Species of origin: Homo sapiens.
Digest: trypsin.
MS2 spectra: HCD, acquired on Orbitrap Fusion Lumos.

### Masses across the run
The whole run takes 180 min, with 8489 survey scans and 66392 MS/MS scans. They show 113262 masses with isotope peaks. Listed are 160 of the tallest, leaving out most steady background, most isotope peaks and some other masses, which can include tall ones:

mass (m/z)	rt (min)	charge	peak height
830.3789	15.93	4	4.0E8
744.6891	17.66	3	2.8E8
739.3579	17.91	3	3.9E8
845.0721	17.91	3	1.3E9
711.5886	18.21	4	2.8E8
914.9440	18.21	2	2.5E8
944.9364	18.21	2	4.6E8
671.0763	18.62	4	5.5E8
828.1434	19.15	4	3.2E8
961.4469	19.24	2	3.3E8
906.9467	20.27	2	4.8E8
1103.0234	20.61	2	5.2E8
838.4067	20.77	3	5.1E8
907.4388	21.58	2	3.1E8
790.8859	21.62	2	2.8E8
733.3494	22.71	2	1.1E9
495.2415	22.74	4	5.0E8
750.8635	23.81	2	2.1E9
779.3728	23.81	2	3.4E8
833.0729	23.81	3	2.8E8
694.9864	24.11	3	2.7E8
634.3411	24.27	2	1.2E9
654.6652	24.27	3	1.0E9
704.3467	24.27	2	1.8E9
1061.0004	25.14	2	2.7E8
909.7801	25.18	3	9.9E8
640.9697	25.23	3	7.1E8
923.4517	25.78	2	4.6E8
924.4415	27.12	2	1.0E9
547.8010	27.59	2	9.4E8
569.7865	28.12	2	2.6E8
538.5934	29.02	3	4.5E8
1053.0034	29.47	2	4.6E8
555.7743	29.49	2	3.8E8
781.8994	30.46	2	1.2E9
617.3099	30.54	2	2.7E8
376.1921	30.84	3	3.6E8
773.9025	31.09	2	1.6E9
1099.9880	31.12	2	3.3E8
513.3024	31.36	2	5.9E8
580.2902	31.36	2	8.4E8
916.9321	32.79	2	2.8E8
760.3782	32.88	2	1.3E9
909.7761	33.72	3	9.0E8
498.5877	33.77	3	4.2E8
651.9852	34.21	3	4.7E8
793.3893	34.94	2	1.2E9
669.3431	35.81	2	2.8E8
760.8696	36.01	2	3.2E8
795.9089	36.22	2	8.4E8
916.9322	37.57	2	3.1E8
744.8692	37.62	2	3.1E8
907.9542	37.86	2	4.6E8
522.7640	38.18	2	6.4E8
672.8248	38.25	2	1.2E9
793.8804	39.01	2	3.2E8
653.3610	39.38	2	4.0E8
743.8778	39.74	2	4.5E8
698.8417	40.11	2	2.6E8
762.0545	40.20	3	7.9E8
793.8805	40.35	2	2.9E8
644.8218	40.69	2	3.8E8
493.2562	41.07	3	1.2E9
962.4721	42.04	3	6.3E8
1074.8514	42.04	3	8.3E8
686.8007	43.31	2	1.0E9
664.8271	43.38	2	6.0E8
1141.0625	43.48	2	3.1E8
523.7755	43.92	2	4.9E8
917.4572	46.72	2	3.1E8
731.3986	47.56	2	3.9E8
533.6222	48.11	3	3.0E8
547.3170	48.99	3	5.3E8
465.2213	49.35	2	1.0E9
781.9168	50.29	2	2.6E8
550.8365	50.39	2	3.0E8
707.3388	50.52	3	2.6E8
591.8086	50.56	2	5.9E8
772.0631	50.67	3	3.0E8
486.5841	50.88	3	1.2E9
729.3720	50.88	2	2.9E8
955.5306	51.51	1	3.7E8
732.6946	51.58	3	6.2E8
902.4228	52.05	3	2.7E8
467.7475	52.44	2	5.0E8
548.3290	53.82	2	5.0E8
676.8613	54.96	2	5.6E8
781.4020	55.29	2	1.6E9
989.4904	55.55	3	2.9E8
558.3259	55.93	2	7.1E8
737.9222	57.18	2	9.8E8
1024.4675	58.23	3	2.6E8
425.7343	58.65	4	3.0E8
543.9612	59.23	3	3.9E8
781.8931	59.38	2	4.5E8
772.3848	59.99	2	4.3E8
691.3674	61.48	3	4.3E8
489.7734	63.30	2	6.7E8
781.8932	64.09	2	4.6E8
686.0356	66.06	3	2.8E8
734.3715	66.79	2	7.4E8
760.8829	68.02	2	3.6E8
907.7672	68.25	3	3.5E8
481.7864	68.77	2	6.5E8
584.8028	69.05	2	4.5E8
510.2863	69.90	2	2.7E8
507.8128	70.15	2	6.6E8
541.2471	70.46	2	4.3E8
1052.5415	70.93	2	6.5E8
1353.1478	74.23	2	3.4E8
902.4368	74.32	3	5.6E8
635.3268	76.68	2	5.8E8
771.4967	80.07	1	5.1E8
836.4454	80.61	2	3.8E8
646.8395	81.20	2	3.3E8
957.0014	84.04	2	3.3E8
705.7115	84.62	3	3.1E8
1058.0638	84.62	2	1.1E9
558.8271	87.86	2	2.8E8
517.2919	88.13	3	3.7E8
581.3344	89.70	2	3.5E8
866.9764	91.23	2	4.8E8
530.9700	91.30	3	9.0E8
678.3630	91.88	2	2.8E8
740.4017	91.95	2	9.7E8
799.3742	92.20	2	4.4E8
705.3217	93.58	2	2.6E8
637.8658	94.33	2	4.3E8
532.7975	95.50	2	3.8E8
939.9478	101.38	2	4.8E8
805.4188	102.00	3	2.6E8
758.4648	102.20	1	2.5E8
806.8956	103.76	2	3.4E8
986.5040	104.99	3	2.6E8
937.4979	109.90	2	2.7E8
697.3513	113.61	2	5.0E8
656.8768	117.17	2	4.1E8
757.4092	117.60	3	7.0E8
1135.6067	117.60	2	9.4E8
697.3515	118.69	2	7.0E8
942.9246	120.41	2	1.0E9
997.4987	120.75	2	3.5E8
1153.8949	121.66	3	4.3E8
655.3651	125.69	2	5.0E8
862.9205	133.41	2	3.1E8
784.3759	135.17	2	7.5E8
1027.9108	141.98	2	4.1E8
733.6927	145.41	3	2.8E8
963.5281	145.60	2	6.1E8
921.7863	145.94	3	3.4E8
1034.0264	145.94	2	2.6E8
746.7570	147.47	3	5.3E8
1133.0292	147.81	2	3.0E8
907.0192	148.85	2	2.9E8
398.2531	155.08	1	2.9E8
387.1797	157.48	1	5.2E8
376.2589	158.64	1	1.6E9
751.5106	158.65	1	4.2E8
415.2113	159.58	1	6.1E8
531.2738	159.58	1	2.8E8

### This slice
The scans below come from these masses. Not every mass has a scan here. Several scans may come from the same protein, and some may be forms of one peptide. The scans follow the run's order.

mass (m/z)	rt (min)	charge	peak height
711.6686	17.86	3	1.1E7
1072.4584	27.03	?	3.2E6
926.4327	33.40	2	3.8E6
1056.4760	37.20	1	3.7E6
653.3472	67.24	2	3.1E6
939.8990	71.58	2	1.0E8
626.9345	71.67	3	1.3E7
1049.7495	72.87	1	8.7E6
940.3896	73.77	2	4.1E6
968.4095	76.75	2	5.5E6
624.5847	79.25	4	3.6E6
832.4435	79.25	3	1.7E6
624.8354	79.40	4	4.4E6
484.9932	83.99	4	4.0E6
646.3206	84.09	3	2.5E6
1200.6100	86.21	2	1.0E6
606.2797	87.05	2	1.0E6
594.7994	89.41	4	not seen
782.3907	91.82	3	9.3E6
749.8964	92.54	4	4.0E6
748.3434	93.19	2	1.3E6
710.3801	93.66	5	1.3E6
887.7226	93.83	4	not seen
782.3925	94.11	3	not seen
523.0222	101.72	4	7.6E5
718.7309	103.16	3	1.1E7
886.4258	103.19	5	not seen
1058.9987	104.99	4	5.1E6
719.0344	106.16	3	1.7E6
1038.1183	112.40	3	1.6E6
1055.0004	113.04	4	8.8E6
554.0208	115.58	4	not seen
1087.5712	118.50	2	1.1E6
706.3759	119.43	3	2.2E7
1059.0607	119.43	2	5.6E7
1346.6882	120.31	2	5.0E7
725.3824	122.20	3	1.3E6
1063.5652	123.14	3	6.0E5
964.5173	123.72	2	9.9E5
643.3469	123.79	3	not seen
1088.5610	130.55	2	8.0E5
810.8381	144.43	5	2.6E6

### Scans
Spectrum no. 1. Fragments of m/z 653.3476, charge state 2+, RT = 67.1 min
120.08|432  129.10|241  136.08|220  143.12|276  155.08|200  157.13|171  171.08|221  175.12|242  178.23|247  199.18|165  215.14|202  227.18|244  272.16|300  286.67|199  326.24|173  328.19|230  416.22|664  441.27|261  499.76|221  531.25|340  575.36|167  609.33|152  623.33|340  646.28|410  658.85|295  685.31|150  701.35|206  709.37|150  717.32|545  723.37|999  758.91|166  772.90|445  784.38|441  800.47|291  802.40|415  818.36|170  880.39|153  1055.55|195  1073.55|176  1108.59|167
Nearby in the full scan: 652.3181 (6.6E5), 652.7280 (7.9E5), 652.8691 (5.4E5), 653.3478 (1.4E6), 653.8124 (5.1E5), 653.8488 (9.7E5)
Proposed peptide: VPGTSTSATLTGLT
Match confidence: 0.60
Also possible: other (prob. 0.40)
Source protein: Fibronectin (FN1, P02751), if the peptide is right
Matched peaks: 701.35 b8, 802.40 b9, 1073.55 b12, 215.14 y2-H2O, 272.16 y3-H2O, 784.38 b9-H2O, 1055.55 b12-H2O

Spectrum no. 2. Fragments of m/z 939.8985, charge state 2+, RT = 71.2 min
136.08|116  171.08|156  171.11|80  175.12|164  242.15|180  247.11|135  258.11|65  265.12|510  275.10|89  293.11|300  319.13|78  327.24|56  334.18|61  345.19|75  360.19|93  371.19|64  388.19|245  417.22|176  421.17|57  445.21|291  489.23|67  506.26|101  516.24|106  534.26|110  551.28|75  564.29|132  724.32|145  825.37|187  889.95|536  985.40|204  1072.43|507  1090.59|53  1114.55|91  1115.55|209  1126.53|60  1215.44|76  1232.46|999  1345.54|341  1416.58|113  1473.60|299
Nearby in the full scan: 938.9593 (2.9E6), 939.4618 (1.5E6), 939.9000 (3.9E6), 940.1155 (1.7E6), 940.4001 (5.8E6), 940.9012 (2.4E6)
Proposed peptide: EYLGAIC(+57.02)SC(+57.02)TC(+57.02)FGGQR
Match confidence: 0.99
Also possible: none
Source protein: Fibronectin (FN1, P02751)
Matched peaks: 175.12 y1, 360.19 y3, 417.22 y4, 564.29 y5, 724.32 y6, 825.37 y7, 985.40 y8, 1072.43 y9, 1232.46 y10, 1345.54 y11, 1416.58 y12, 1473.60 y13, 293.11 b2, 534.26 b5, 1215.44 y10-NH3, 275.10 b2-H2O, 388.19 b3-H2O, 445.21 b4-H2O, 516.24 b5-H2O, 265.12 a2, 506.26 a5, 171.11 internal LG, 242.15 internal LGA, 334.18 internal YLG, 136.08 imm(Y)

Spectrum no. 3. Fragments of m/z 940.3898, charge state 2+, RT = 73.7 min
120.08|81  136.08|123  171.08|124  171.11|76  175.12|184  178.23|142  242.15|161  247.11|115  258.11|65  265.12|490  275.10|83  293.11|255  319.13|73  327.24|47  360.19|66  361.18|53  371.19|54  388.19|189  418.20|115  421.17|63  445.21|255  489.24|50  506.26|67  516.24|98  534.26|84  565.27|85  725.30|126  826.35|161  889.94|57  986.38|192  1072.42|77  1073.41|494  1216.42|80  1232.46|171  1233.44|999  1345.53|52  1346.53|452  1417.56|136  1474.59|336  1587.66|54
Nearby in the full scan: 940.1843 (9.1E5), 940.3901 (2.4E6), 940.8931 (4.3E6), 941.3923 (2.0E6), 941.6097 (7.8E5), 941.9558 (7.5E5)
Relative to scan 2, the neutral mass is about 0.98 Da heavier. The peaks in common include that scan's b2, b5 and y1. Shifted by that mass: scan 2's y4 to 418.20, y5 to 565.27, y6 to 725.30, y7 to 826.35, y8 to 986.38.
Proposed peptide: EYLGAIC(+57.02)SC(+57.02)TC(+57.02)FGGQ(+0.98)R
Match confidence: 0.95
Also possible: none
Source protein: Fibronectin (FN1, P02751)
Matched peaks: 175.12 y1, 418.20 y4, 565.27 y5, 725.30 y6, 826.35 y7, 986.38 y8, 1073.41 y9, 1233.44 y10, 1346.53 y11, 1417.56 y12, 1474.59 y13, 1587.66 y14, 293.11 b2, 534.26 b5, 1216.42 y10-NH3, 275.10 b2-H2O, 388.19 b3-H2O, 445.21 b4-H2O, 516.24 b5-H2O, 265.12 a2, 506.26 a5, 171.11 internal LG, 242.15 internal LGA, 120.08 imm(F), 136.08 imm(Y)

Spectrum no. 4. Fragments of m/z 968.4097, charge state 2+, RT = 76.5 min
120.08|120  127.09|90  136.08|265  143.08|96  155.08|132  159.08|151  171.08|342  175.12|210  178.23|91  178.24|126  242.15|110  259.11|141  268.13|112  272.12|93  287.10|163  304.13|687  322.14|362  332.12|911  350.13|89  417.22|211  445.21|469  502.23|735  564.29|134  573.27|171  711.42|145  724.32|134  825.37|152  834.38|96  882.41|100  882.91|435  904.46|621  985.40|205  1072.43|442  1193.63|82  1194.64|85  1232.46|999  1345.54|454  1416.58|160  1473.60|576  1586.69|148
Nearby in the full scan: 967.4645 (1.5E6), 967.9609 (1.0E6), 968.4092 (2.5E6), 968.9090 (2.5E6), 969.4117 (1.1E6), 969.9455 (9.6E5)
Proposed peptide: E(+57.02)YLGAIC(+57.02)SC(+57.02)TC(+57.02)FGGQR
Match confidence: 0.50
Also possible: other (prob. 0.50)
Source protein: Fibronectin (FN1, P02751), if the peptide is right
Matched peaks: 175.12 y1, 417.22 y4, 564.29 y5, 724.32 y6, 825.37 y7, 985.40 y8, 1072.43 y9, 1232.46 y10, 1345.54 y11, 1416.58 y12, 1473.60 y13, 1586.69 y14, 350.13 b2, 332.12 b2-H2O, 445.21 b3-H2O, 502.23 b4-H2O, 573.27 b5-H2O, 159.08 a1, 322.14 a2, 242.15 internal LGA, 120.08 imm(F), 136.08 imm(Y)

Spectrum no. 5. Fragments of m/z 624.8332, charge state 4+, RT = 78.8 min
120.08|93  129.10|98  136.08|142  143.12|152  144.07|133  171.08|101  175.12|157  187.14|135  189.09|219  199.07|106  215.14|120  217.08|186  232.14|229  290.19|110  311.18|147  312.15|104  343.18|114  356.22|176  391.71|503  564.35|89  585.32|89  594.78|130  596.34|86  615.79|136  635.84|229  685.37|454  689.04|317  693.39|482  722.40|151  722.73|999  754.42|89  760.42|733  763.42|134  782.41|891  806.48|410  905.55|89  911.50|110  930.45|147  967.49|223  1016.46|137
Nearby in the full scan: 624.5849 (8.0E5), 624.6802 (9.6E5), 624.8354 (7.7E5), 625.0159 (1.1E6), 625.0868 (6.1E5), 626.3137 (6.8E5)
Proposed peptide: DTLTSRPAQGVVTTLEN(+0.98)VSPPRR selected as M+1
Match confidence: 0.90
Also possible: none
Source protein: Fibronectin (FN1, P02751)
Matched peaks: 175.12 y1, 356.22 y6^2+, 585.32 y10^2+, 635.84 y11^2+, 685.37 y12^2+, 763.42 y14^2+, 911.50 y17^2+, 689.04 y19^3+, 722.73 y20^3+, 760.42 y21^3+, 217.08 b2, 754.42 y14-H2O^2+, 199.07 b2-H2O, 312.15 b3-H2O, 189.09 a2, 187.14 internal TL-CO, 215.14 internal TL

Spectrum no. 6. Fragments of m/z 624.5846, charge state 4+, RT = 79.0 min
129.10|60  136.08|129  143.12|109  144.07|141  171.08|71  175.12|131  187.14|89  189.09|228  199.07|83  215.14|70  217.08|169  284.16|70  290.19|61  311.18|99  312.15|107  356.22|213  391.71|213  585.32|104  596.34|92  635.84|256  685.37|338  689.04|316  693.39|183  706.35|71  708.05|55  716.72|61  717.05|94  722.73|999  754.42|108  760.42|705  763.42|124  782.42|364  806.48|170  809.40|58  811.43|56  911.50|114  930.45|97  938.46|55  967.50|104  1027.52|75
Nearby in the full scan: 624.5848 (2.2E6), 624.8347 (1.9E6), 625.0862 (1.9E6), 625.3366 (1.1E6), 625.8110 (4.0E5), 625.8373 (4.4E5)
Proposed peptide: DTLTSRPAQGVVTTLEN(+0.98)VSPPRR
Match confidence: 0.95
Also possible: none
Source protein: Fibronectin (FN1, P02751)
Matched peaks: 175.12 y1, 356.22 y6^2+, 585.32 y10^2+, 635.84 y11^2+, 685.37 y12^2+, 763.42 y14^2+, 911.50 y17^2+, 689.04 y19^3+, 722.73 y20^3+, 760.42 y21^3+, 217.08 b2, 1027.52 b10, 754.42 y14-H2O^2+, 199.07 b2-H2O, 312.15 b3-H2O, 189.09 a2, 187.14 internal TL-CO, 215.14 internal TL, 284.16 internal VSP

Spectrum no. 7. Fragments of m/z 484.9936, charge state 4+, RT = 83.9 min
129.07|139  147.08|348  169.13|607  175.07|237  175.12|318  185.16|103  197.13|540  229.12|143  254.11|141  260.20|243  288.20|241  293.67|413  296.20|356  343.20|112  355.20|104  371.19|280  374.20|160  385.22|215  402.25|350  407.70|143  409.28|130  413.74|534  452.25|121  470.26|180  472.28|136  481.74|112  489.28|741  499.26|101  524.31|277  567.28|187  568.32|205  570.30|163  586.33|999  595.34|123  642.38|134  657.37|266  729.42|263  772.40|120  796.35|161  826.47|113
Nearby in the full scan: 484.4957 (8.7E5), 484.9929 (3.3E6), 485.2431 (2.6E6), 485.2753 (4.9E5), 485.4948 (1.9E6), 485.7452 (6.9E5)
Proposed peptide: SSPVVIDASTAIDAPSNLR plus an aluminium ion in place of three protons (+23.958 Da), site not determined
Match confidence: 0.90
Also possible: none
Source protein: Fibronectin (FN1, P02751)
Matched peaks: 175.12 y1, 288.20 y2, 402.25 y3, 489.28 y4, 586.33 y5, 293.67 y5^2+, 657.37 y6, 796.35 y7, 175.07 b2, 371.19 b4, 470.26 b5, 385.22 y3-NH3, 568.32 y5-H2O, 481.74 y9-H2O^2+, 254.11 b3-H2O, 452.25 b5-H2O, 147.08 a2, 343.20 a4, 169.13 internal PV-CO, 197.13 internal PV, 229.12 internal ID, 296.20 internal PVV, 409.28 internal PVVI, 524.31 internal PVVID, 595.34 internal PVVIDA

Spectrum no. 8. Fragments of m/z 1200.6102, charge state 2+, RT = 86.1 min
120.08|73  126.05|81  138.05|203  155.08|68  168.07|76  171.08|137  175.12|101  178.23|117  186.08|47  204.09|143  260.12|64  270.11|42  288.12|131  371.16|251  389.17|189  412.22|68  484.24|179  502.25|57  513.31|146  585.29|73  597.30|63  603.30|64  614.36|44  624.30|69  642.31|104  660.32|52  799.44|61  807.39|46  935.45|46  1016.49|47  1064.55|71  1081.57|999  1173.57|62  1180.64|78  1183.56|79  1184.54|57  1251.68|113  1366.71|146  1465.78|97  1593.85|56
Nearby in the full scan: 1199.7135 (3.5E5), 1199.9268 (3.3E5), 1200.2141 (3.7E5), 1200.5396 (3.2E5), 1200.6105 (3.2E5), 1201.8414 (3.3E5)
Proposed peptide: (+57.02)-TETITGFQVDAVPANGQTPIQR
Match confidence: 0.70
Also possible: other (prob. 0.30)
Source protein: Fibronectin (FN1, P02751), if the peptide is right
Matched peaks: 175.12 y1, 513.31 y4, 614.36 y5, 799.44 y7, 1081.57 y10, 1180.64 y11, 1251.68 y12, 1366.71 y13, 1465.78 y14, 288.12 b2, 389.17 b3, 502.25 b4, 603.30 b5, 660.32 b6, 807.39 b7, 935.45 b8, 1064.55 y10-NH3, 270.11 b2-H2O, 371.16 b3-H2O, 484.24 b4-H2O, 585.29 b5-H2O, 642.31 b6-H2O, 260.12 a2, 120.08 imm(F)

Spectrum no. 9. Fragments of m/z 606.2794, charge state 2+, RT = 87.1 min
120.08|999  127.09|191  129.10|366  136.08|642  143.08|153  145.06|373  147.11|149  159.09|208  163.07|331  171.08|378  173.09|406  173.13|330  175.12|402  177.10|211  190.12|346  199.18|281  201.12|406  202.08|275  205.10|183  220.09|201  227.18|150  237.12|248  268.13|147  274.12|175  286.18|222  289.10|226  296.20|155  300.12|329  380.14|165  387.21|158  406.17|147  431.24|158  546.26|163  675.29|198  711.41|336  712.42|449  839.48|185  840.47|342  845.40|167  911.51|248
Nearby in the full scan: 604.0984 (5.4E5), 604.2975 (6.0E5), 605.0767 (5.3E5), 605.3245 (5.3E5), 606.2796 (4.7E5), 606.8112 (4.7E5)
Proposed peptide: LLC(+57.02)QC(+57.02)LGFGSG
Match confidence: 0.99
Also possible: none
Source protein: Fibronectin (FN1, P02751)
Matched peaks: 163.07 y2, 220.09 y3, 227.18 b2, 387.21 b3, 675.29 b5, 845.40 b7, 145.06 y2-H2O, 202.08 y3-H2O, 406.17 y5-H2O, 199.18 a2, 120.08 imm(F)

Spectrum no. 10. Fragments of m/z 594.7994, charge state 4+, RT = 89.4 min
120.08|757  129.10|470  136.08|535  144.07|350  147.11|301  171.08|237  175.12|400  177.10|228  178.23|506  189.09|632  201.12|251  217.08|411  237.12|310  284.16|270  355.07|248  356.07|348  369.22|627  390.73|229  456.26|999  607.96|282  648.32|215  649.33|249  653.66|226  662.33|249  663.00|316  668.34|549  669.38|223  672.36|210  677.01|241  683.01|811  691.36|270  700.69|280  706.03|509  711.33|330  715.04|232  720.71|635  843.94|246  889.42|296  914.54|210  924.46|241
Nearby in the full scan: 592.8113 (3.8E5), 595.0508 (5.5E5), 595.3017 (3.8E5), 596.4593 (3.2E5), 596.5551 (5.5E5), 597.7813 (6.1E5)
Proposed peptide: unidentified

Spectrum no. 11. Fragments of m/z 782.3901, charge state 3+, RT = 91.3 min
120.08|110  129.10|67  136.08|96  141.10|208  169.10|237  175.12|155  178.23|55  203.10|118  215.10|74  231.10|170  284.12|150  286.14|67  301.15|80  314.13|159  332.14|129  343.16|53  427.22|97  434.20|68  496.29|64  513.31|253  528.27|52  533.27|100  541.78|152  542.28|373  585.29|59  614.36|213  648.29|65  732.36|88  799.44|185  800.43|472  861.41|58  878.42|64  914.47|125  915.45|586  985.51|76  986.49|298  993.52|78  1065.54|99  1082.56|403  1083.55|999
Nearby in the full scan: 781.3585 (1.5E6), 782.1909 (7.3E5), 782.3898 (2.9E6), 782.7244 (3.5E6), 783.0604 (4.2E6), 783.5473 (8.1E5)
Proposed peptide: TETITGFQVDAVPAN(+0.98)GQ(+0.98)TPIQR
Match confidence: 0.80
Also possible: other (prob. 0.20)
Source protein: Fibronectin (FN1, P02751), if the peptide is right
Matched peaks: 175.12 y1, 513.31 y4, 614.36 y5, 800.43 y7, 915.45 y8, 986.49 y9, 1083.55 y10, 542.28 y10^2+, 231.10 b2, 332.14 b3, 878.42 b8, 496.29 y4-NH3, 1065.54 y10-H2O, 533.27 y10-H2O^2+, 314.13 b3-H2O, 427.22 b4-H2O, 528.27 b5-H2O, 585.29 b6-H2O, 732.36 b7-H2O, 203.10 a2, 141.10 internal PA-CO, 169.10 internal PA, 215.10 internal VD, 284.12 internal PAN(+0.98), 286.14 internal VDA, 343.16 internal QVD, 434.20 internal TGFQ, 120.08 imm(F)

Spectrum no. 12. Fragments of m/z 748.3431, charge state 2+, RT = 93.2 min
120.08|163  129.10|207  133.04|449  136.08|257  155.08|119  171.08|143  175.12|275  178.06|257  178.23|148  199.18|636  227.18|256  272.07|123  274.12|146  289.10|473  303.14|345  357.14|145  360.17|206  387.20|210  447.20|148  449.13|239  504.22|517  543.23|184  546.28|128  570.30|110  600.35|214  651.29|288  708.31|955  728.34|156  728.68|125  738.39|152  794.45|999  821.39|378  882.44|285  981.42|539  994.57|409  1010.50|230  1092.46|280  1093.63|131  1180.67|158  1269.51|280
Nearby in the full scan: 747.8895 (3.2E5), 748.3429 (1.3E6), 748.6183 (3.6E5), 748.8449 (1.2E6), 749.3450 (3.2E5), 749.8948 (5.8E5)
Against scan 9, the neutral mass is about 284.13 Da heavier. The peaks in common include scan 9's b2 and b3. Moved by the same mass: scan 9's y2 to 447.20 (y4 here), y3 to 504.22 (y5 here).
Proposed peptide: LLC(+57.02)QC(+57.02)LGFGSGHF
Match confidence: 0.99
Also possible: none
Source protein: Fibronectin (FN1, P02751)
Matched peaks: 303.14 y2, 360.17 y3, 447.20 y4, 504.22 y5, 651.29 y6, 708.31 y7, 821.39 y8, 981.42 y9, 1269.51 y11, 227.18 b2, 387.20 b3, 1092.46 y10-NH3, 199.18 a2, 274.12 internal LC(+57.02), 289.10 internal C(+57.02)Q, 449.13 internal C(+57.02)QC(+57.02), 120.08 imm(F), 133.04 imm(C(cam))

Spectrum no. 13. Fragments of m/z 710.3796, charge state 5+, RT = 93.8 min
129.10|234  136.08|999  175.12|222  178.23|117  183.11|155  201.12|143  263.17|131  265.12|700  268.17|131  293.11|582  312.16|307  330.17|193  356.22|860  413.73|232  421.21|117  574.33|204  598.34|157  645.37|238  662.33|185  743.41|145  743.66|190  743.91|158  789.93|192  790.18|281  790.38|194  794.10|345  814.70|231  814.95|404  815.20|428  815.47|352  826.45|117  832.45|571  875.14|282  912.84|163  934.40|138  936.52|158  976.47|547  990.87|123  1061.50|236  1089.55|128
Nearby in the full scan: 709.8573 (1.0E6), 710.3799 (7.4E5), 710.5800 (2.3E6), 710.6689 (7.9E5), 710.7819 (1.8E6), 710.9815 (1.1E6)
Proposed peptide: YEVSVYALKDTLTSRPAQGVVTTLEN(+0.98)VSPPRR
Match confidence: 0.85
Also possible: other (prob. 0.15)
Source protein: Fibronectin (FN1, P02751)
Matched peaks: 175.12 y1, 263.17 y4^2+, 356.22 y6^2+, 826.45 y7, 413.73 y7^2+, 794.10 y22^3+, 832.45 y23^3+, 875.14 y24^3+, 912.84 y25^3+, 936.52 y26^3+, 990.87 y27^3+, 293.11 b2, 265.12 a2, 183.11 internal VT-H2O, 201.12 internal VT, 312.16 internal DTL-H2O, 330.17 internal DTL, 421.21 internal SVYA, 136.08 imm(Y)

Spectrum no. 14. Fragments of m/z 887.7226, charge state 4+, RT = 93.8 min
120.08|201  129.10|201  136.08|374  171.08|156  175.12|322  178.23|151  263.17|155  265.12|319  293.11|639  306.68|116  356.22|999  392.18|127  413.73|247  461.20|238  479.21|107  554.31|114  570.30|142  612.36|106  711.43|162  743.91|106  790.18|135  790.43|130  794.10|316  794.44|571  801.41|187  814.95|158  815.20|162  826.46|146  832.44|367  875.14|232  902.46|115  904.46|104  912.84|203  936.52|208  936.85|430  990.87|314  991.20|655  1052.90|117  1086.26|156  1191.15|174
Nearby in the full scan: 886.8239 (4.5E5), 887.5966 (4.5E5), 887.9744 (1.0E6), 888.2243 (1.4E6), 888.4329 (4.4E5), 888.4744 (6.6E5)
The same neutral mass as scan 13, in a different charge state and at about the same time. Recurring here: scan 13's y7, y7^2+, y22^3+, y23^3+, y24^3+, y25^3+, y26^3+ and y27^3+.
Proposed peptide: YEVSVYALKDTLTSRPAQGVVTTLEN(+0.98)VSPPRR
Match confidence: 0.90
Also possible: none
Source protein: Fibronectin (FN1, P02751)
Matched peaks: 175.12 y1, 263.17 y4^2+, 612.36 y5, 306.68 y5^2+, 711.43 y6, 356.22 y6^2+, 826.46 y7, 413.73 y7^2+, 794.10 y22^3+, 832.44 y23^3+, 875.14 y24^3+, 912.84 y25^3+, 936.52 y26^3+, 990.87 y27^3+, 1052.90 y29^3+, 293.11 b2, 392.18 b3, 479.21 b4, 461.20 b4-H2O, 265.12 a2, 136.08 imm(Y), 794.44 y22^3+ M+1, 936.85 y26^3+ M+1, 991.20 y27^3+ M+1

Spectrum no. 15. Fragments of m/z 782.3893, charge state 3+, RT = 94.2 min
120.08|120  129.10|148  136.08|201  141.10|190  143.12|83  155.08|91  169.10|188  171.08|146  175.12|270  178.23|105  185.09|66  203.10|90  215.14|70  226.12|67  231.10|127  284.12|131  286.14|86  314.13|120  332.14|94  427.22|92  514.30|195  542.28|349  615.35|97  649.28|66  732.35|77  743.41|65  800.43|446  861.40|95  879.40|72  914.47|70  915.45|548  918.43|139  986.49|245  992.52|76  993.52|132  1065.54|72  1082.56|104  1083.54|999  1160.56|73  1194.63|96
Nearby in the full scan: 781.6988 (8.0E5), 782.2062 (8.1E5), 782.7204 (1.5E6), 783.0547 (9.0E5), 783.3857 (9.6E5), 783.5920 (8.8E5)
Proposed peptide: TETITGFQVDAVPAN(+0.98)GQTPIQ(+0.98)R
Match confidence: 0.90
Also possible: none
Source protein: Fibronectin (FN1, P02751)
Matched peaks: 175.12 y1, 514.30 y4, 615.35 y5, 743.41 y6, 800.43 y7, 915.45 y8, 986.49 y9, 1083.54 y10, 542.28 y10^2+, 231.10 b2, 332.14 b3, 1065.54 y10-H2O, 314.13 b3-H2O, 427.22 b4-H2O, 732.35 b7-H2O, 861.40 b8-NH3, 203.10 a2, 141.10 internal PA-CO, 169.10 internal PA, 215.14 internal TI, 284.12 internal PAN(+0.98), 286.14 internal VDA, 120.08 imm(F)

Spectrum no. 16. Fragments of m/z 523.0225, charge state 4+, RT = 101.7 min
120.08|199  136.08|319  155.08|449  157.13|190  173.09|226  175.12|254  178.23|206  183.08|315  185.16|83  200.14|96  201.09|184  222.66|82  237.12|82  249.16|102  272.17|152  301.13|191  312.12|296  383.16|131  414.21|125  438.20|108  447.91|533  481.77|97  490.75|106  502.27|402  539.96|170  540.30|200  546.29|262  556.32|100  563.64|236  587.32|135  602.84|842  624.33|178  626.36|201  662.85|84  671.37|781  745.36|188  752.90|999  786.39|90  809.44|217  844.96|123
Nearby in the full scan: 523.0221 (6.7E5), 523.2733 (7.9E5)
Proposed peptide: EAEAAIYHLQ(+0.98)LFEELRR
Match confidence: 0.98
Also possible: none
Source protein: Pyruvate kinase PKM (PKM, P14618)
Matched peaks: 175.12 y1, 222.66 y3^2+, 481.77 y7^2+, 546.29 y8^2+, 602.84 y9^2+, 671.37 y10^2+, 447.91 y10^3+, 752.90 y11^2+, 502.27 y11^3+, 809.44 y12^2+, 539.96 y12^3+, 844.96 y13^2+, 563.64 y13^3+, 587.32 y14^3+, 201.09 b2, 556.32 y4-NH3, 662.85 y10-NH3^2+, 183.08 b2-H2O, 312.12 b3-H2O, 383.16 b4-H2O, 173.09 a2, 301.13 internal YH, 414.21 internal IYH, 120.08 imm(F), 136.08 imm(Y), 540.30 y12^3+ M+1

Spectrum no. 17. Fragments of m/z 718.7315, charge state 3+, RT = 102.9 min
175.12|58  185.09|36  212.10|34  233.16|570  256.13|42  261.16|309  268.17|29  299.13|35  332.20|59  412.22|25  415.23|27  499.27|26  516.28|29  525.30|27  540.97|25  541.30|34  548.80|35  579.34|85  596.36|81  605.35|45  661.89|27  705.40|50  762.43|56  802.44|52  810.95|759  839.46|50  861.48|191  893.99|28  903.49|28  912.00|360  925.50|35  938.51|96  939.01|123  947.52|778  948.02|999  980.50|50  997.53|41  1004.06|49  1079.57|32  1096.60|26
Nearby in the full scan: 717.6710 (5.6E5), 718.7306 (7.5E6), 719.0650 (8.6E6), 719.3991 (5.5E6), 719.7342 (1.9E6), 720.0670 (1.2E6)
Proposed peptide: FLATTPNSLLVSWQPPRAR
Match confidence: 0.99
Also possible: none
Source protein: Fibronectin (FN1, P02751)
Matched peaks: 175.12 y1, 596.36 y5, 997.53 y8, 499.27 y8^2+, 1096.60 y9, 548.80 y9^2+, 605.35 y10^2+, 661.89 y11^2+, 705.40 y12^2+, 762.43 y13^2+, 810.95 y14^2+, 861.48 y15^2+, 912.00 y16^2+, 947.52 y17^2+, 1004.06 y18^2+, 261.16 b2, 332.20 b3, 579.34 y5-NH3, 980.50 y8-NH3, 1079.57 y9-NH3, 802.44 y14-NH3^2+, 903.49 y16-NH3^2+, 938.51 y17-H2O^2+, 939.01 y17-NH3^2+, 415.23 b4-H2O, 516.28 b5-H2O, 233.16 a2, 212.10 internal PN, 299.13 internal PNS, 412.22 internal PNSL, 525.30 internal PNSLL, 948.02 y17^2+ M+1

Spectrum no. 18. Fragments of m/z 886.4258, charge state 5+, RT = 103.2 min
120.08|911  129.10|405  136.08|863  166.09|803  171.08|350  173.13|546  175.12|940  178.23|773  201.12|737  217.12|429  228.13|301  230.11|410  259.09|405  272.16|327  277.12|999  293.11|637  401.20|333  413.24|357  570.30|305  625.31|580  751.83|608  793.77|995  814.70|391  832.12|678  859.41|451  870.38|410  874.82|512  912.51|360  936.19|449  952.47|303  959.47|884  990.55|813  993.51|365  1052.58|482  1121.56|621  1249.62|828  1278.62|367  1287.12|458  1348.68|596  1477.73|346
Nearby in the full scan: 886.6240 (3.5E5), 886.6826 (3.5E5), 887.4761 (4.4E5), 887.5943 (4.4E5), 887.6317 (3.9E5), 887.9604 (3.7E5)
Proposed peptide: (+57.02)-TPFVTHPGYDTGNGIQLPGTSGQQPSVGQQMIFEEHGFRR
Match confidence: 0.20
Also possible: TPFVTH(+57.02)PGYDTGNGIQLPGTSGQQPSVGQQMIFEEHGFRR (prob. 0.10); other (prob. 0.70)
Localization is not certain.
Source protein: Fibronectin (FN1, P02751), if the peptide is right
Matched peaks for the leading candidate: 175.12 y1, 401.20 y6^2+, 959.47 y16^2+, 1287.12 y23^2+, 1278.62 y23-NH3^2+, 228.13 a2, 120.08 imm(F), 136.08 imm(Y)

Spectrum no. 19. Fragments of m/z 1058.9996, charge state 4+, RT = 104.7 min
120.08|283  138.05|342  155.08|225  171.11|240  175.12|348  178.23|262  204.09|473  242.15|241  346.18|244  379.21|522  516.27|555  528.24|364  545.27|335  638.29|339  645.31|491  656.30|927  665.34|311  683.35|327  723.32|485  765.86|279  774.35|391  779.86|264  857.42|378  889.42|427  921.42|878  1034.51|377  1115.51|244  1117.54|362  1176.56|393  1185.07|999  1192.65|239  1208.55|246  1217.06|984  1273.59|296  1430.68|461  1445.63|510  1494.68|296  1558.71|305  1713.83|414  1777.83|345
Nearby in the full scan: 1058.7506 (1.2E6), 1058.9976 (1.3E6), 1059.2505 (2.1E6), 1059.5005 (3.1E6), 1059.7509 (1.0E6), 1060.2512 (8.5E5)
Proposed peptide: TPFVTHPGYDTGN(+0.98)GIQLPGTSGQQPSVGQQM(+15.99)IFEEHGFR selected as M+1
Match confidence: 0.90
Also possible: none
Source protein: Fibronectin (FN1, P02751)
Matched peaks: 175.12 y1, 379.21 y3, 516.27 y4, 645.31 y5, 774.35 y6, 921.42 y7, 1034.51 y8, 1494.68 y12, 1777.83 y15, 889.42 y15^2+, 1217.06 y22^2+, 346.18 b3, 683.35 b6, 1115.51 b10, 1273.59 b12, 1445.63 b14, 723.32 b14^2+, 1558.71 b15, 779.86 b15^2+, 1117.54 y9-CH4SO, 1430.68 y12-CH4SO, 1713.83 y15-CH4SO, 857.42 y15-CH4SO^2+, 1185.07 y22-CH4SO^2+, 1208.55 y22-NH3^2+, 665.34 b6-H2O, 171.11 a2, 155.08 internal PG, 242.15 internal IQ, 528.24 internal PGTSGQ, 120.08 imm(F)

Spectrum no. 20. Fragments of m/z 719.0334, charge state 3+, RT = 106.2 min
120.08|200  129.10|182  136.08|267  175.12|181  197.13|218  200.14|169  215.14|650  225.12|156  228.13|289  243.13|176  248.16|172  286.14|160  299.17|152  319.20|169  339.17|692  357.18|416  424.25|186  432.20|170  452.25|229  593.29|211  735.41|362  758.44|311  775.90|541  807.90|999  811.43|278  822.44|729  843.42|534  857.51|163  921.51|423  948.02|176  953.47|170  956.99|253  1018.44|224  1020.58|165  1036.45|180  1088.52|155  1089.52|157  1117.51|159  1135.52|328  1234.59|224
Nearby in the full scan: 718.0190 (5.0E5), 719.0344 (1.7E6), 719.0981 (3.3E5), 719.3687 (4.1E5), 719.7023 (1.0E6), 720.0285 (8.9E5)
Proposed peptide: EINLAPDSSSVVVSGLM(+15.99)VATK + a sodium ion in place of a proton (+21.982 Da) (site open)
Match confidence: 0.90
Also possible: none
Source protein: Fibronectin (FN1, P02751)
Matched peaks: 248.16 y2, 319.20 y3, 735.41 y7, 822.44 y8, 921.51 y9, 1020.58 y10, 807.90 y16^2+, 843.42 y17^2+, 956.99 y19^2+, 243.13 b2, 357.18 b3, 1036.45 b10, 1135.52 b11, 1234.59 b12, 129.10 y1-H2O, 758.44 y8-CH4SO, 857.51 y9-CH4SO, 775.90 y16-CH4SO^2+, 811.43 y17-CH4SO^2+, 225.12 b2-H2O, 339.17 b3-H2O, 452.25 b4-H2O, 1018.44 b10-H2O, 1117.51 b11-H2O, 215.14 a2, 200.14 internal IN-CO, 228.13 internal IN, 299.17 internal NLA

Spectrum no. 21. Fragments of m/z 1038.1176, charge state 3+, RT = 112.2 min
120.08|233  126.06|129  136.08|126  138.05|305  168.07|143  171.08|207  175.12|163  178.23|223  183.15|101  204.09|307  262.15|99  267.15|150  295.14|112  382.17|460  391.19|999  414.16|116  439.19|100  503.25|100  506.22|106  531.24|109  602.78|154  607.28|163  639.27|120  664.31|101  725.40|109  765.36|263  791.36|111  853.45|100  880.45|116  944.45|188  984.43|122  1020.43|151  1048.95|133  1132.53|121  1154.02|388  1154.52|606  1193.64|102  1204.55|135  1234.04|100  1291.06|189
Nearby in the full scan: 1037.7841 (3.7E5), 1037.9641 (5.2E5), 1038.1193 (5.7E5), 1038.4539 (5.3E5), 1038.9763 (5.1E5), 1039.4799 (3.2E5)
Proposed peptide: TN(+0.98)TNVNC(+57.02)PIEC(+57.02)FMPLDVQADREDSRE selected as M+1
Match confidence: 0.55
Also possible: TNTN(+0.98)VNC(+57.02)PIEC(+57.02)FMPLDVQADREDSRE selected as M+1 (prob. 0.35)
Source protein: Fibronectin (FN1, P02751)
Matched peaks for the leading candidate: 391.19 y3, 506.22 y4, 791.36 y6, 1204.55 y10, 602.78 y10^2+, 765.36 y13^2+, 984.43 y16^2+, 1048.95 y17^2+, 1154.02 y19^2+, 1234.04 y20^2+, 1291.06 y21^2+, 531.24 b5, 414.16 b4-H2O, 503.25 a5, 120.08 imm(F), 1154.52 y19^2+ M+1

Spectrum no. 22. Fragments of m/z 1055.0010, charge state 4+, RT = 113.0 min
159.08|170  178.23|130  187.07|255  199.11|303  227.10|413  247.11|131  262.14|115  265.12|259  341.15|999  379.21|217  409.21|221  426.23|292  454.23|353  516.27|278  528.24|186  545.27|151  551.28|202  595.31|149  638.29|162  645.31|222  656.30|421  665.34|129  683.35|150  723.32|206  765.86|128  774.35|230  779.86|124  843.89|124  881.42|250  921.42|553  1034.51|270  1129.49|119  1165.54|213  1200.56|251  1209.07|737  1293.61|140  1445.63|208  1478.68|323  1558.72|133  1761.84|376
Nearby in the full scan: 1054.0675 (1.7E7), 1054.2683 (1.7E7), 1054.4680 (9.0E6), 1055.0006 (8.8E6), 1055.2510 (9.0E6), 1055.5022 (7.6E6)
Proposed peptide: TPFVTHPGYDTGN(+0.98)GIQLPGTSGQQPSVGQQMIFEEHGFR selected as M+1
Match confidence: 0.90
Also possible: none
Source protein: Fibronectin (FN1, P02751)
Matched peaks: 379.21 y3, 516.27 y4, 645.31 y5, 774.35 y6, 921.42 y7, 1034.51 y8, 1165.54 y9, 1293.61 y10, 1478.68 y12, 1761.84 y15, 881.42 y15^2+, 1209.07 y22^2+, 199.11 b2, 683.35 b6, 1445.63 b14, 723.32 b14^2+, 1558.72 b15, 779.86 b15^2+, 843.89 b16^2+, 1200.56 y22-NH3^2+, 665.34 b6-H2O, 159.08 internal TG, 528.24 internal PGTSGQ

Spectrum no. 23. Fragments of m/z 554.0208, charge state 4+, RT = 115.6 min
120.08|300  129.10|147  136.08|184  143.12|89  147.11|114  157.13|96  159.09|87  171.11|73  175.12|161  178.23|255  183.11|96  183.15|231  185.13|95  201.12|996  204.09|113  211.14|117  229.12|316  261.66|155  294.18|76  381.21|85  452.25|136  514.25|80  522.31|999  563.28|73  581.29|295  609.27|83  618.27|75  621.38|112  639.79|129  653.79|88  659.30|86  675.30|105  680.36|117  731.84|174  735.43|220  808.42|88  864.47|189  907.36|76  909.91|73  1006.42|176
Proposed peptide: LAPITSDPTEATAVGAVEASFK plus a calcium ion in place of two protons (+37.947 Da), site not determined
Match confidence: 0.40
Also possible: other (prob. 0.60)
Source protein: Pyruvate kinase PKM (PKM, P14618), if the peptide is right
Matched peaks: 147.11 y1, 294.18 y2, 381.21 y3, 452.25 y4, 581.29 y5, 680.36 y6, 808.42 y8, 659.30 y13^2+, 909.91 y18^2+, 185.13 b2, 129.10 y1-H2O, 563.28 y5-H2O, 157.13 a2, 514.25 internal PITSD, 120.08 imm(F)

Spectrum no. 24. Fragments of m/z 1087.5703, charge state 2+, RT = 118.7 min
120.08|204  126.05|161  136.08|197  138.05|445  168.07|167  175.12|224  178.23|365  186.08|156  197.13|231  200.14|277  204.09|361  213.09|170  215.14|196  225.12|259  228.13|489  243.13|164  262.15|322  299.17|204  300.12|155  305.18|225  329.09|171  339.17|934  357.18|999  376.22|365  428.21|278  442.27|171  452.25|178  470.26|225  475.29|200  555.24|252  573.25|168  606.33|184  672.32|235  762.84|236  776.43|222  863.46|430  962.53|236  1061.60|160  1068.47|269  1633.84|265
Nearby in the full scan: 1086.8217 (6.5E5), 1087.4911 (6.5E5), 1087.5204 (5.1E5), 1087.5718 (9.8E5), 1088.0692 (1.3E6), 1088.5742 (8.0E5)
Proposed peptide: not identified

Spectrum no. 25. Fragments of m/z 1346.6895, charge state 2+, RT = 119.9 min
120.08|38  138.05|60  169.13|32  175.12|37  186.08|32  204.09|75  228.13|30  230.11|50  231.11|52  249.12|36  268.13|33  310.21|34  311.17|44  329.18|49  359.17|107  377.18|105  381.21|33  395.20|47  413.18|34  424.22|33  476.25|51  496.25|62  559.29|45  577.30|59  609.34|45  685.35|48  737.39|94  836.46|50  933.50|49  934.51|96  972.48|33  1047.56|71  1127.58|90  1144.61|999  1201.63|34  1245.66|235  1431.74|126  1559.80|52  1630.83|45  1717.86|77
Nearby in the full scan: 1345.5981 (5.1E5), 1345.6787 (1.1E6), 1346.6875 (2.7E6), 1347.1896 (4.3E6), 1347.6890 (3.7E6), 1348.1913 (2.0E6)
Proposed peptide: FTQVTPTSLSAQWTPPNVQLTGYR
Match confidence: 0.99
Also possible: none
Source protein: Fibronectin (FN1, P02751)
Matched peaks: 175.12 y1, 395.20 y3, 496.25 y4, 737.39 y6, 836.46 y7, 1047.56 y9, 1144.61 y10, 1245.66 y11, 1431.74 y12, 1559.80 y13, 1630.83 y14, 1717.86 y15, 249.12 b2, 377.18 b3, 476.25 b4, 577.30 b5, 1127.58 y10-NH3, 231.11 b2-H2O, 359.17 b3-H2O, 559.29 b5-H2O, 228.13 internal QV, 230.11 internal TQ, 311.17 internal PNV, 329.18 internal TQV, 120.08 imm(F)

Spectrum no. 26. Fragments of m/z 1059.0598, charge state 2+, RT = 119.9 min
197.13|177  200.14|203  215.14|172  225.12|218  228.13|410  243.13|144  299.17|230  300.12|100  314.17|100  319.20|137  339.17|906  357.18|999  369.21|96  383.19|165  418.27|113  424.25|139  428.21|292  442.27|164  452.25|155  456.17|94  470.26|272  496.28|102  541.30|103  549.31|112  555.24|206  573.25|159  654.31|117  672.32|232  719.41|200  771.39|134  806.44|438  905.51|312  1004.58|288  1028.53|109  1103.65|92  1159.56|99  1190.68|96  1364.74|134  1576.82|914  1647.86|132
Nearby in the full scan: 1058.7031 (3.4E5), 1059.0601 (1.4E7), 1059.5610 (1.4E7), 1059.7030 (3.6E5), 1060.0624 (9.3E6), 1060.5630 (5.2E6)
Compared with scan 20, the neutral mass is about 37.97 Da lighter. The peaks in common include scan 20's b2, b3 and y3.
Proposed peptide: EINLAPDSSSVVVSGLMVATK
Match confidence: 0.99
Also possible: none
Source protein: Fibronectin (FN1, P02751)
Matched peaks: 319.20 y3, 418.27 y4, 549.31 y5, 719.41 y7, 806.44 y8, 905.51 y9, 1004.58 y10, 1103.65 y11, 1190.68 y12, 1364.74 y14, 1576.82 y16, 1647.86 y17, 243.13 b2, 357.18 b3, 470.26 b4, 541.30 b5, 225.12 b2-H2O, 339.17 b3-H2O, 452.25 b4-H2O, 215.14 a2, 442.27 a4, 200.14 internal IN-CO, 228.13 internal IN, 299.17 internal NLA, 300.12 internal PDS, 573.25 internal PDSSSV

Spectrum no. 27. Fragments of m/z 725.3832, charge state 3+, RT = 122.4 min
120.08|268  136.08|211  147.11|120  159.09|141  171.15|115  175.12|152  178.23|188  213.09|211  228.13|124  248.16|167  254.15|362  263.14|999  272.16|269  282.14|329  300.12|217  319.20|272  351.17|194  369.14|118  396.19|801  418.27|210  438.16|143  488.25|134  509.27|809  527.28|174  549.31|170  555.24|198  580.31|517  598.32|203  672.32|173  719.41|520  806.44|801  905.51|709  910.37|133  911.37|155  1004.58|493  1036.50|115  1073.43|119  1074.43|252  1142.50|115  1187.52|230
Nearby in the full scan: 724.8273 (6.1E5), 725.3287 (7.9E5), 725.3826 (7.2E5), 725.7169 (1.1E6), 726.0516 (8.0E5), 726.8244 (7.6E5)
Proposed peptide: E(+57.02)INLAPDSSSVVVSGLMVATK
Match confidence: 0.40
Also possible: (+57.02)-EINLAPDSSSVVVSGLMVATK (prob. 0.10); other (prob. 0.50)
Localization is not certain.
Source protein: Fibronectin (FN1, P02751), if the peptide is right
Matched peaks for the leading candidate: 147.11 y1, 248.16 y2, 319.20 y3, 418.27 y4, 549.31 y5, 719.41 y7, 806.44 y8, 905.51 y9, 1004.58 y10, 527.28 b4, 598.32 b5, 282.14 b2-H2O, 396.19 b3-H2O, 509.27 b4-H2O, 580.31 b5-H2O, 272.16 a2, 213.09 internal PD, 228.13 internal IN, 300.12 internal PDS

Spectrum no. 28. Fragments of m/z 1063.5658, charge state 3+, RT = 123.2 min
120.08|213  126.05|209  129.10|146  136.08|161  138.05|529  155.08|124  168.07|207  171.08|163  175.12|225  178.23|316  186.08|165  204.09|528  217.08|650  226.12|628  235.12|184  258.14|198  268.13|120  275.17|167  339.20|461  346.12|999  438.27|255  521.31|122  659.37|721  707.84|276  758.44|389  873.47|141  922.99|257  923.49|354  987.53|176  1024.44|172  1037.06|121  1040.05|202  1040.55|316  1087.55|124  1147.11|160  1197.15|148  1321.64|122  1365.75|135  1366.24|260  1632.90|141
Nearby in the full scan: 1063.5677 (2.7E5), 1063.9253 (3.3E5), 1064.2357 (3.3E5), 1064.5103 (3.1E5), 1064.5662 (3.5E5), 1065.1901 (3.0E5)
Proposed peptide: TDELPQLVTLPHPN(+0.98)LHGPEILDVPSTVQK
Match confidence: 0.65
Also possible: other (prob. 0.35)
Source protein: Fibronectin (FN1, P02751), if the peptide is right
Matched peaks: 275.17 y2, 659.37 y6, 758.44 y7, 873.47 y8, 1632.90 y15, 922.99 y17^2+, 1040.05 y19^2+, 1147.11 y21^2+, 1365.75 y25^2+, 217.08 b2, 346.12 b3, 129.10 y1-H2O, 258.14 y2-NH3, 155.08 internal GP, 226.12 internal PQ, 235.12 internal PH, 339.20 internal LPQ, 438.27 internal PQLV, 923.49 y17^2+ M+1, 1040.55 y19^2+ M+1, 1366.24 y25^2+ M+1

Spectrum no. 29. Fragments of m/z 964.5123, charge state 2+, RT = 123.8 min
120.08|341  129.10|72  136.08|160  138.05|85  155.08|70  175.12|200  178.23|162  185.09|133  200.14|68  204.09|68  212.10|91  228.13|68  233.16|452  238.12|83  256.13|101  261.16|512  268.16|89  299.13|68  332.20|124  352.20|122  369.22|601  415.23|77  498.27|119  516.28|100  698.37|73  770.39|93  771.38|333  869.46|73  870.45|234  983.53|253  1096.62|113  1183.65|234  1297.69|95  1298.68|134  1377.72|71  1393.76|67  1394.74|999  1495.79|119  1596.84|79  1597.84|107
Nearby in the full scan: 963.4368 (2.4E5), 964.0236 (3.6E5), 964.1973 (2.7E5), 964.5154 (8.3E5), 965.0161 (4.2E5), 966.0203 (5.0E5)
Compared with scan 17, the neutral mass is about 226.16 Da lighter. Shared peaks include scan 17's b2, b3 and y1. Shifted by that mass: that scan's y8 to 771.38 (y6 here), y9 to 870.45 (y7 here).
Proposed peptide: FLATTPNSLLVSWQ(+0.98)PPR
Match confidence: 0.99
Also possible: none
Source protein: Fibronectin (FN1, P02751)
Matched peaks: 175.12 y1, 369.22 y3, 498.27 y4, 771.38 y6, 870.45 y7, 983.53 y8, 1096.62 y9, 1183.65 y10, 1297.69 y11, 1394.74 y12, 1495.79 y13, 1596.84 y14, 261.16 b2, 332.20 b3, 352.20 y3-NH3, 1377.72 y12-NH3, 415.23 b4-H2O, 516.28 b5-H2O, 233.16 a2, 212.10 internal PN, 299.13 internal PNS, 120.08 imm(F), 1597.84 y14 M+1

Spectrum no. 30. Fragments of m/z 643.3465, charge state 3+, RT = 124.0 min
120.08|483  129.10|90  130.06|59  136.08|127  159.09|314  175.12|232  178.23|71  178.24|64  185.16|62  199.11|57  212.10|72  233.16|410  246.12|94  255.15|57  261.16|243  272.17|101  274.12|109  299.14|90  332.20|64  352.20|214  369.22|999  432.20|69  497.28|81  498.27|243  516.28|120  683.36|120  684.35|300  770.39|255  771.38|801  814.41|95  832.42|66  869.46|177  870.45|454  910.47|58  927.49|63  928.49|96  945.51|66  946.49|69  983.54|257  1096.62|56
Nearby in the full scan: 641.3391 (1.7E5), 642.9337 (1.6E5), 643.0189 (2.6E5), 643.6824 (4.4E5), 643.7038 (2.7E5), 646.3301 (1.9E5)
The same neutral mass as scan 29, at another charge and at about the same time. The peaks in common include scan 29's b3, y1, y3, y4, y6, y7, y8 and y9.
Proposed peptide: FLATTPNSLLVSWQ(+0.98)PPR
Match confidence: 0.98
Also possible: none
Source protein: Fibronectin (FN1, P02751)
Matched peaks: 175.12 y1, 272.17 y2, 369.22 y3, 498.27 y4, 684.35 y5, 771.38 y6, 870.45 y7, 983.54 y8, 1096.62 y9, 261.16 b2, 332.20 b3, 832.42 b8, 945.51 b9, 255.15 y2-NH3, 352.20 y3-NH3, 516.28 b5-H2O, 814.41 b8-H2O, 927.49 b9-H2O, 928.49 b9-NH3, 233.16 a2, 199.11 internal TP, 212.10 internal PN, 246.12 internal SW-CO, 274.12 internal SW, 299.14 internal PNS, 120.08 imm(F), 159.09 imm(W)

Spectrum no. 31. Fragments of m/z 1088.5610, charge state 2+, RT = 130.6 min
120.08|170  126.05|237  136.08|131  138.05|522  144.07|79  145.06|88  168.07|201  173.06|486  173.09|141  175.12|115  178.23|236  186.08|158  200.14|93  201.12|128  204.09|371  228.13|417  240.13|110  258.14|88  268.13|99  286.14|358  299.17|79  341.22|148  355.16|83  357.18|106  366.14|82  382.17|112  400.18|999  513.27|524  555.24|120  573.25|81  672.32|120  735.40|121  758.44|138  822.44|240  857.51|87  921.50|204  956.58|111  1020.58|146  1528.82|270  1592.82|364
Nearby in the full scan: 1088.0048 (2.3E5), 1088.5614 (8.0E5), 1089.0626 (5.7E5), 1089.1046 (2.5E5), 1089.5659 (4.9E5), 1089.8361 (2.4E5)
Proposed peptide: (+43.01)-EINLAPDSSSVVVSGLM(+15.99)VATK
Match confidence: 0.40
Also possible: other (prob. 0.60)
Source protein: Fibronectin (FN1, P02751), if the peptide is right
Matched peaks: 735.40 y7, 822.44 y8, 921.50 y9, 1020.58 y10, 1592.82 y16, 173.06 b1, 286.14 b2, 400.18 b3, 513.27 b4, 758.44 y8-CH4SO, 857.51 y9-CH4SO, 956.58 y10-CH4SO, 1528.82 y16-CH4SO, 268.13 b2-H2O, 382.17 b3-H2O, 145.06 a1, 258.14 a2, 173.09 internal AT, 200.14 internal IN-CO, 228.13 internal IN, 299.17 internal NLA, 341.22 internal INL, 573.25 internal PDSSSV

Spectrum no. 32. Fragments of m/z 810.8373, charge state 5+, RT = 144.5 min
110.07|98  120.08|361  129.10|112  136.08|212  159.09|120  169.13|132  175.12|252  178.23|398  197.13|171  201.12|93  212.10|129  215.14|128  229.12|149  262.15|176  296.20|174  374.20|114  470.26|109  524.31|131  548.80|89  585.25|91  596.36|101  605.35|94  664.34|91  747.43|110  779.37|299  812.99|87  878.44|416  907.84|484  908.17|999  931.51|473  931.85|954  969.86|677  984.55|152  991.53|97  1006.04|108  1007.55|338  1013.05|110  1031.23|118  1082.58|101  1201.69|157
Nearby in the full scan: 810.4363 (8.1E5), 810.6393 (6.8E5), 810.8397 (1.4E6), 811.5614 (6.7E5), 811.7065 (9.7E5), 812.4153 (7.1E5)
Proposed peptide: SSPVVIDASTAIDAPSNLRFLATTPNSLLVSWQPPRAR selected as M+2
Match confidence: 0.85
Also possible: other (prob. 0.15)
Source protein: Fibronectin (FN1, P02751)
Matched peaks: 175.12 y1, 596.36 y5, 548.80 y9^2+, 605.35 y10^2+, 907.84 y24^3+, 931.51 y25^3+, 969.86 y26^3+, 1007.55 y27^3+, 1031.23 y28^3+, 470.26 b5, 296.20 internal PVV, 524.31 internal PVVID, 120.08 imm(F), 159.09 imm(W), 908.17 y24^3+ M+1, 931.85 y25^3+ M+1

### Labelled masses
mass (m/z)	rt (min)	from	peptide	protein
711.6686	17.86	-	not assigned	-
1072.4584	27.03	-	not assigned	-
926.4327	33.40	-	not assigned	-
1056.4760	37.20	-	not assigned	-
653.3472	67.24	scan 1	VPGTSTSATLTGLT (uncertain)	FN1, if the peptide is right
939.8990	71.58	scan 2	EYLGAIC(+57.02)SC(+57.02)TC(+57.02)FGGQR	FN1
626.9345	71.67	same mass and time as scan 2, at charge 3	EYLGAIC(+57.02)SC(+57.02)TC(+57.02)FGGQR	FN1
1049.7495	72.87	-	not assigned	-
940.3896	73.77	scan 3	EYLGAIC(+57.02)SC(+57.02)TC(+57.02)FGGQ(+0.98)R	FN1
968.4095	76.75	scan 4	E(+57.02)YLGAIC(+57.02)SC(+57.02)TC(+57.02)FGGQR (only a guess)	FN1, if the peptide is right
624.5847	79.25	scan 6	DTLTSRPAQGVVTTLEN(+0.98)VSPPRR	FN1
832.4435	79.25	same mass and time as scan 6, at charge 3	DTLTSRPAQGVVTTLEN(+0.98)VSPPRR	FN1
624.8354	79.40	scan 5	DTLTSRPAQGVVTTLEN(+0.98)VSPPRR selected as M+1	FN1
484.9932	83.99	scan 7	SSPVVIDASTAIDAPSNLR with an aluminium ion in place of three protons (+23.958 Da); the site is not settled	FN1
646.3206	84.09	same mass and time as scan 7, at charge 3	SSPVVIDASTAIDAPSNLR with an aluminium ion in place of three protons (+23.958 Da); the site is not settled	FN1
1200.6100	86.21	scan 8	(+57.02)-TETITGFQVDAVPANGQTPIQR (uncertain)	FN1, if the peptide is right
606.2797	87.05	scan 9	LLC(+57.02)QC(+57.02)LGFGSG	FN1
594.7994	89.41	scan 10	not assigned	-
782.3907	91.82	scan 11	TETITGFQVDAVPAN(+0.98)GQ(+0.98)TPIQR (uncertain)	FN1, if the peptide is right
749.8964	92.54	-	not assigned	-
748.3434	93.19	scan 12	LLC(+57.02)QC(+57.02)LGFGSGHF	FN1
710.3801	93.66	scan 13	YEVSVYALKDTLTSRPAQGVVTTLEN(+0.98)VSPPRR	FN1
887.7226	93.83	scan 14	YEVSVYALKDTLTSRPAQGVVTTLEN(+0.98)VSPPRR	FN1
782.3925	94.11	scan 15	TETITGFQVDAVPAN(+0.98)GQTPIQ(+0.98)R	FN1
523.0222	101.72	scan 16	EAEAAIYHLQ(+0.98)LFEELRR	PKM
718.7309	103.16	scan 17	FLATTPNSLLVSWQPPRAR	FN1
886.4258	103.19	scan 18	(+57.02)-TPFVTHPGYDTGNGIQLPGTSGQQPSVGQQMIFEEHGFRR (only a guess)	FN1, if the peptide is right
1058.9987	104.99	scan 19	TPFVTHPGYDTGN(+0.98)GIQLPGTSGQQPSVGQQM(+15.99)IFEEHGFR selected as M+1	FN1
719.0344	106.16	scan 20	EINLAPDSSSVVVSGLM(+15.99)VATK with a sodium ion in place of a proton (+21.982 Da); the site is not settled	FN1
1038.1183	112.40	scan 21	TN(+0.98)TNVNC(+57.02)PIEC(+57.02)FMPLDVQADREDSRE selected as M+1 (uncertain)	FN1
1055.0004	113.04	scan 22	TPFVTHPGYDTGN(+0.98)GIQLPGTSGQQPSVGQQMIFEEHGFR selected as M+1	FN1
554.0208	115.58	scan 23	LAPITSDPTEATAVGAVEASFK + a calcium ion in place of two protons (+37.947 Da) (site open) (only a guess)	PKM, if the peptide is right
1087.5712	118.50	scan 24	not assigned	-
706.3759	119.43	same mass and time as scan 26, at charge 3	EINLAPDSSSVVVSGLMVATK	FN1
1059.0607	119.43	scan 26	EINLAPDSSSVVVSGLMVATK	FN1
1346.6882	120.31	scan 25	FTQVTPTSLSAQWTPPNVQLTGYR	FN1
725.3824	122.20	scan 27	E(+57.02)INLAPDSSSVVVSGLMVATK (only a guess)	FN1, if the peptide is right
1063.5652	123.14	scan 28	TDELPQLVTLPHPN(+0.98)LHGPEILDVPSTVQK (uncertain)	FN1, if the peptide is right
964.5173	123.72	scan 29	FLATTPNSLLVSWQ(+0.98)PPR	FN1
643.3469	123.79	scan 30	FLATTPNSLLVSWQ(+0.98)PPR	FN1
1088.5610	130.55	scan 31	(+43.01)-EINLAPDSSSVVVSGLM(+15.99)VATK (only a guess)	FN1, if the peptide is right
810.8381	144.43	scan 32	SSPVVIDASTAIDAPSNLRFLATTPNSLLVSWQPPRAR selected as M+2	FN1

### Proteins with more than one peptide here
- Scans 2, 3, 5, 6, 7, 9, 12, 13, 14, 15, 17, 19, 20, 21, 22, 25, 26, 29, 30 and 32: 14 peptides of Fibronectin (FN1, P02751). These scans cover residues 1821-1844, 1858-1910, 1929-1950, 1983-2020, 2111-2149, 2322-2334, 2402-2417 and 2452-2477 of its 2477 residues. Scans 1, 4, 8, 11, 18, 27, 28 and 31 may belong here too.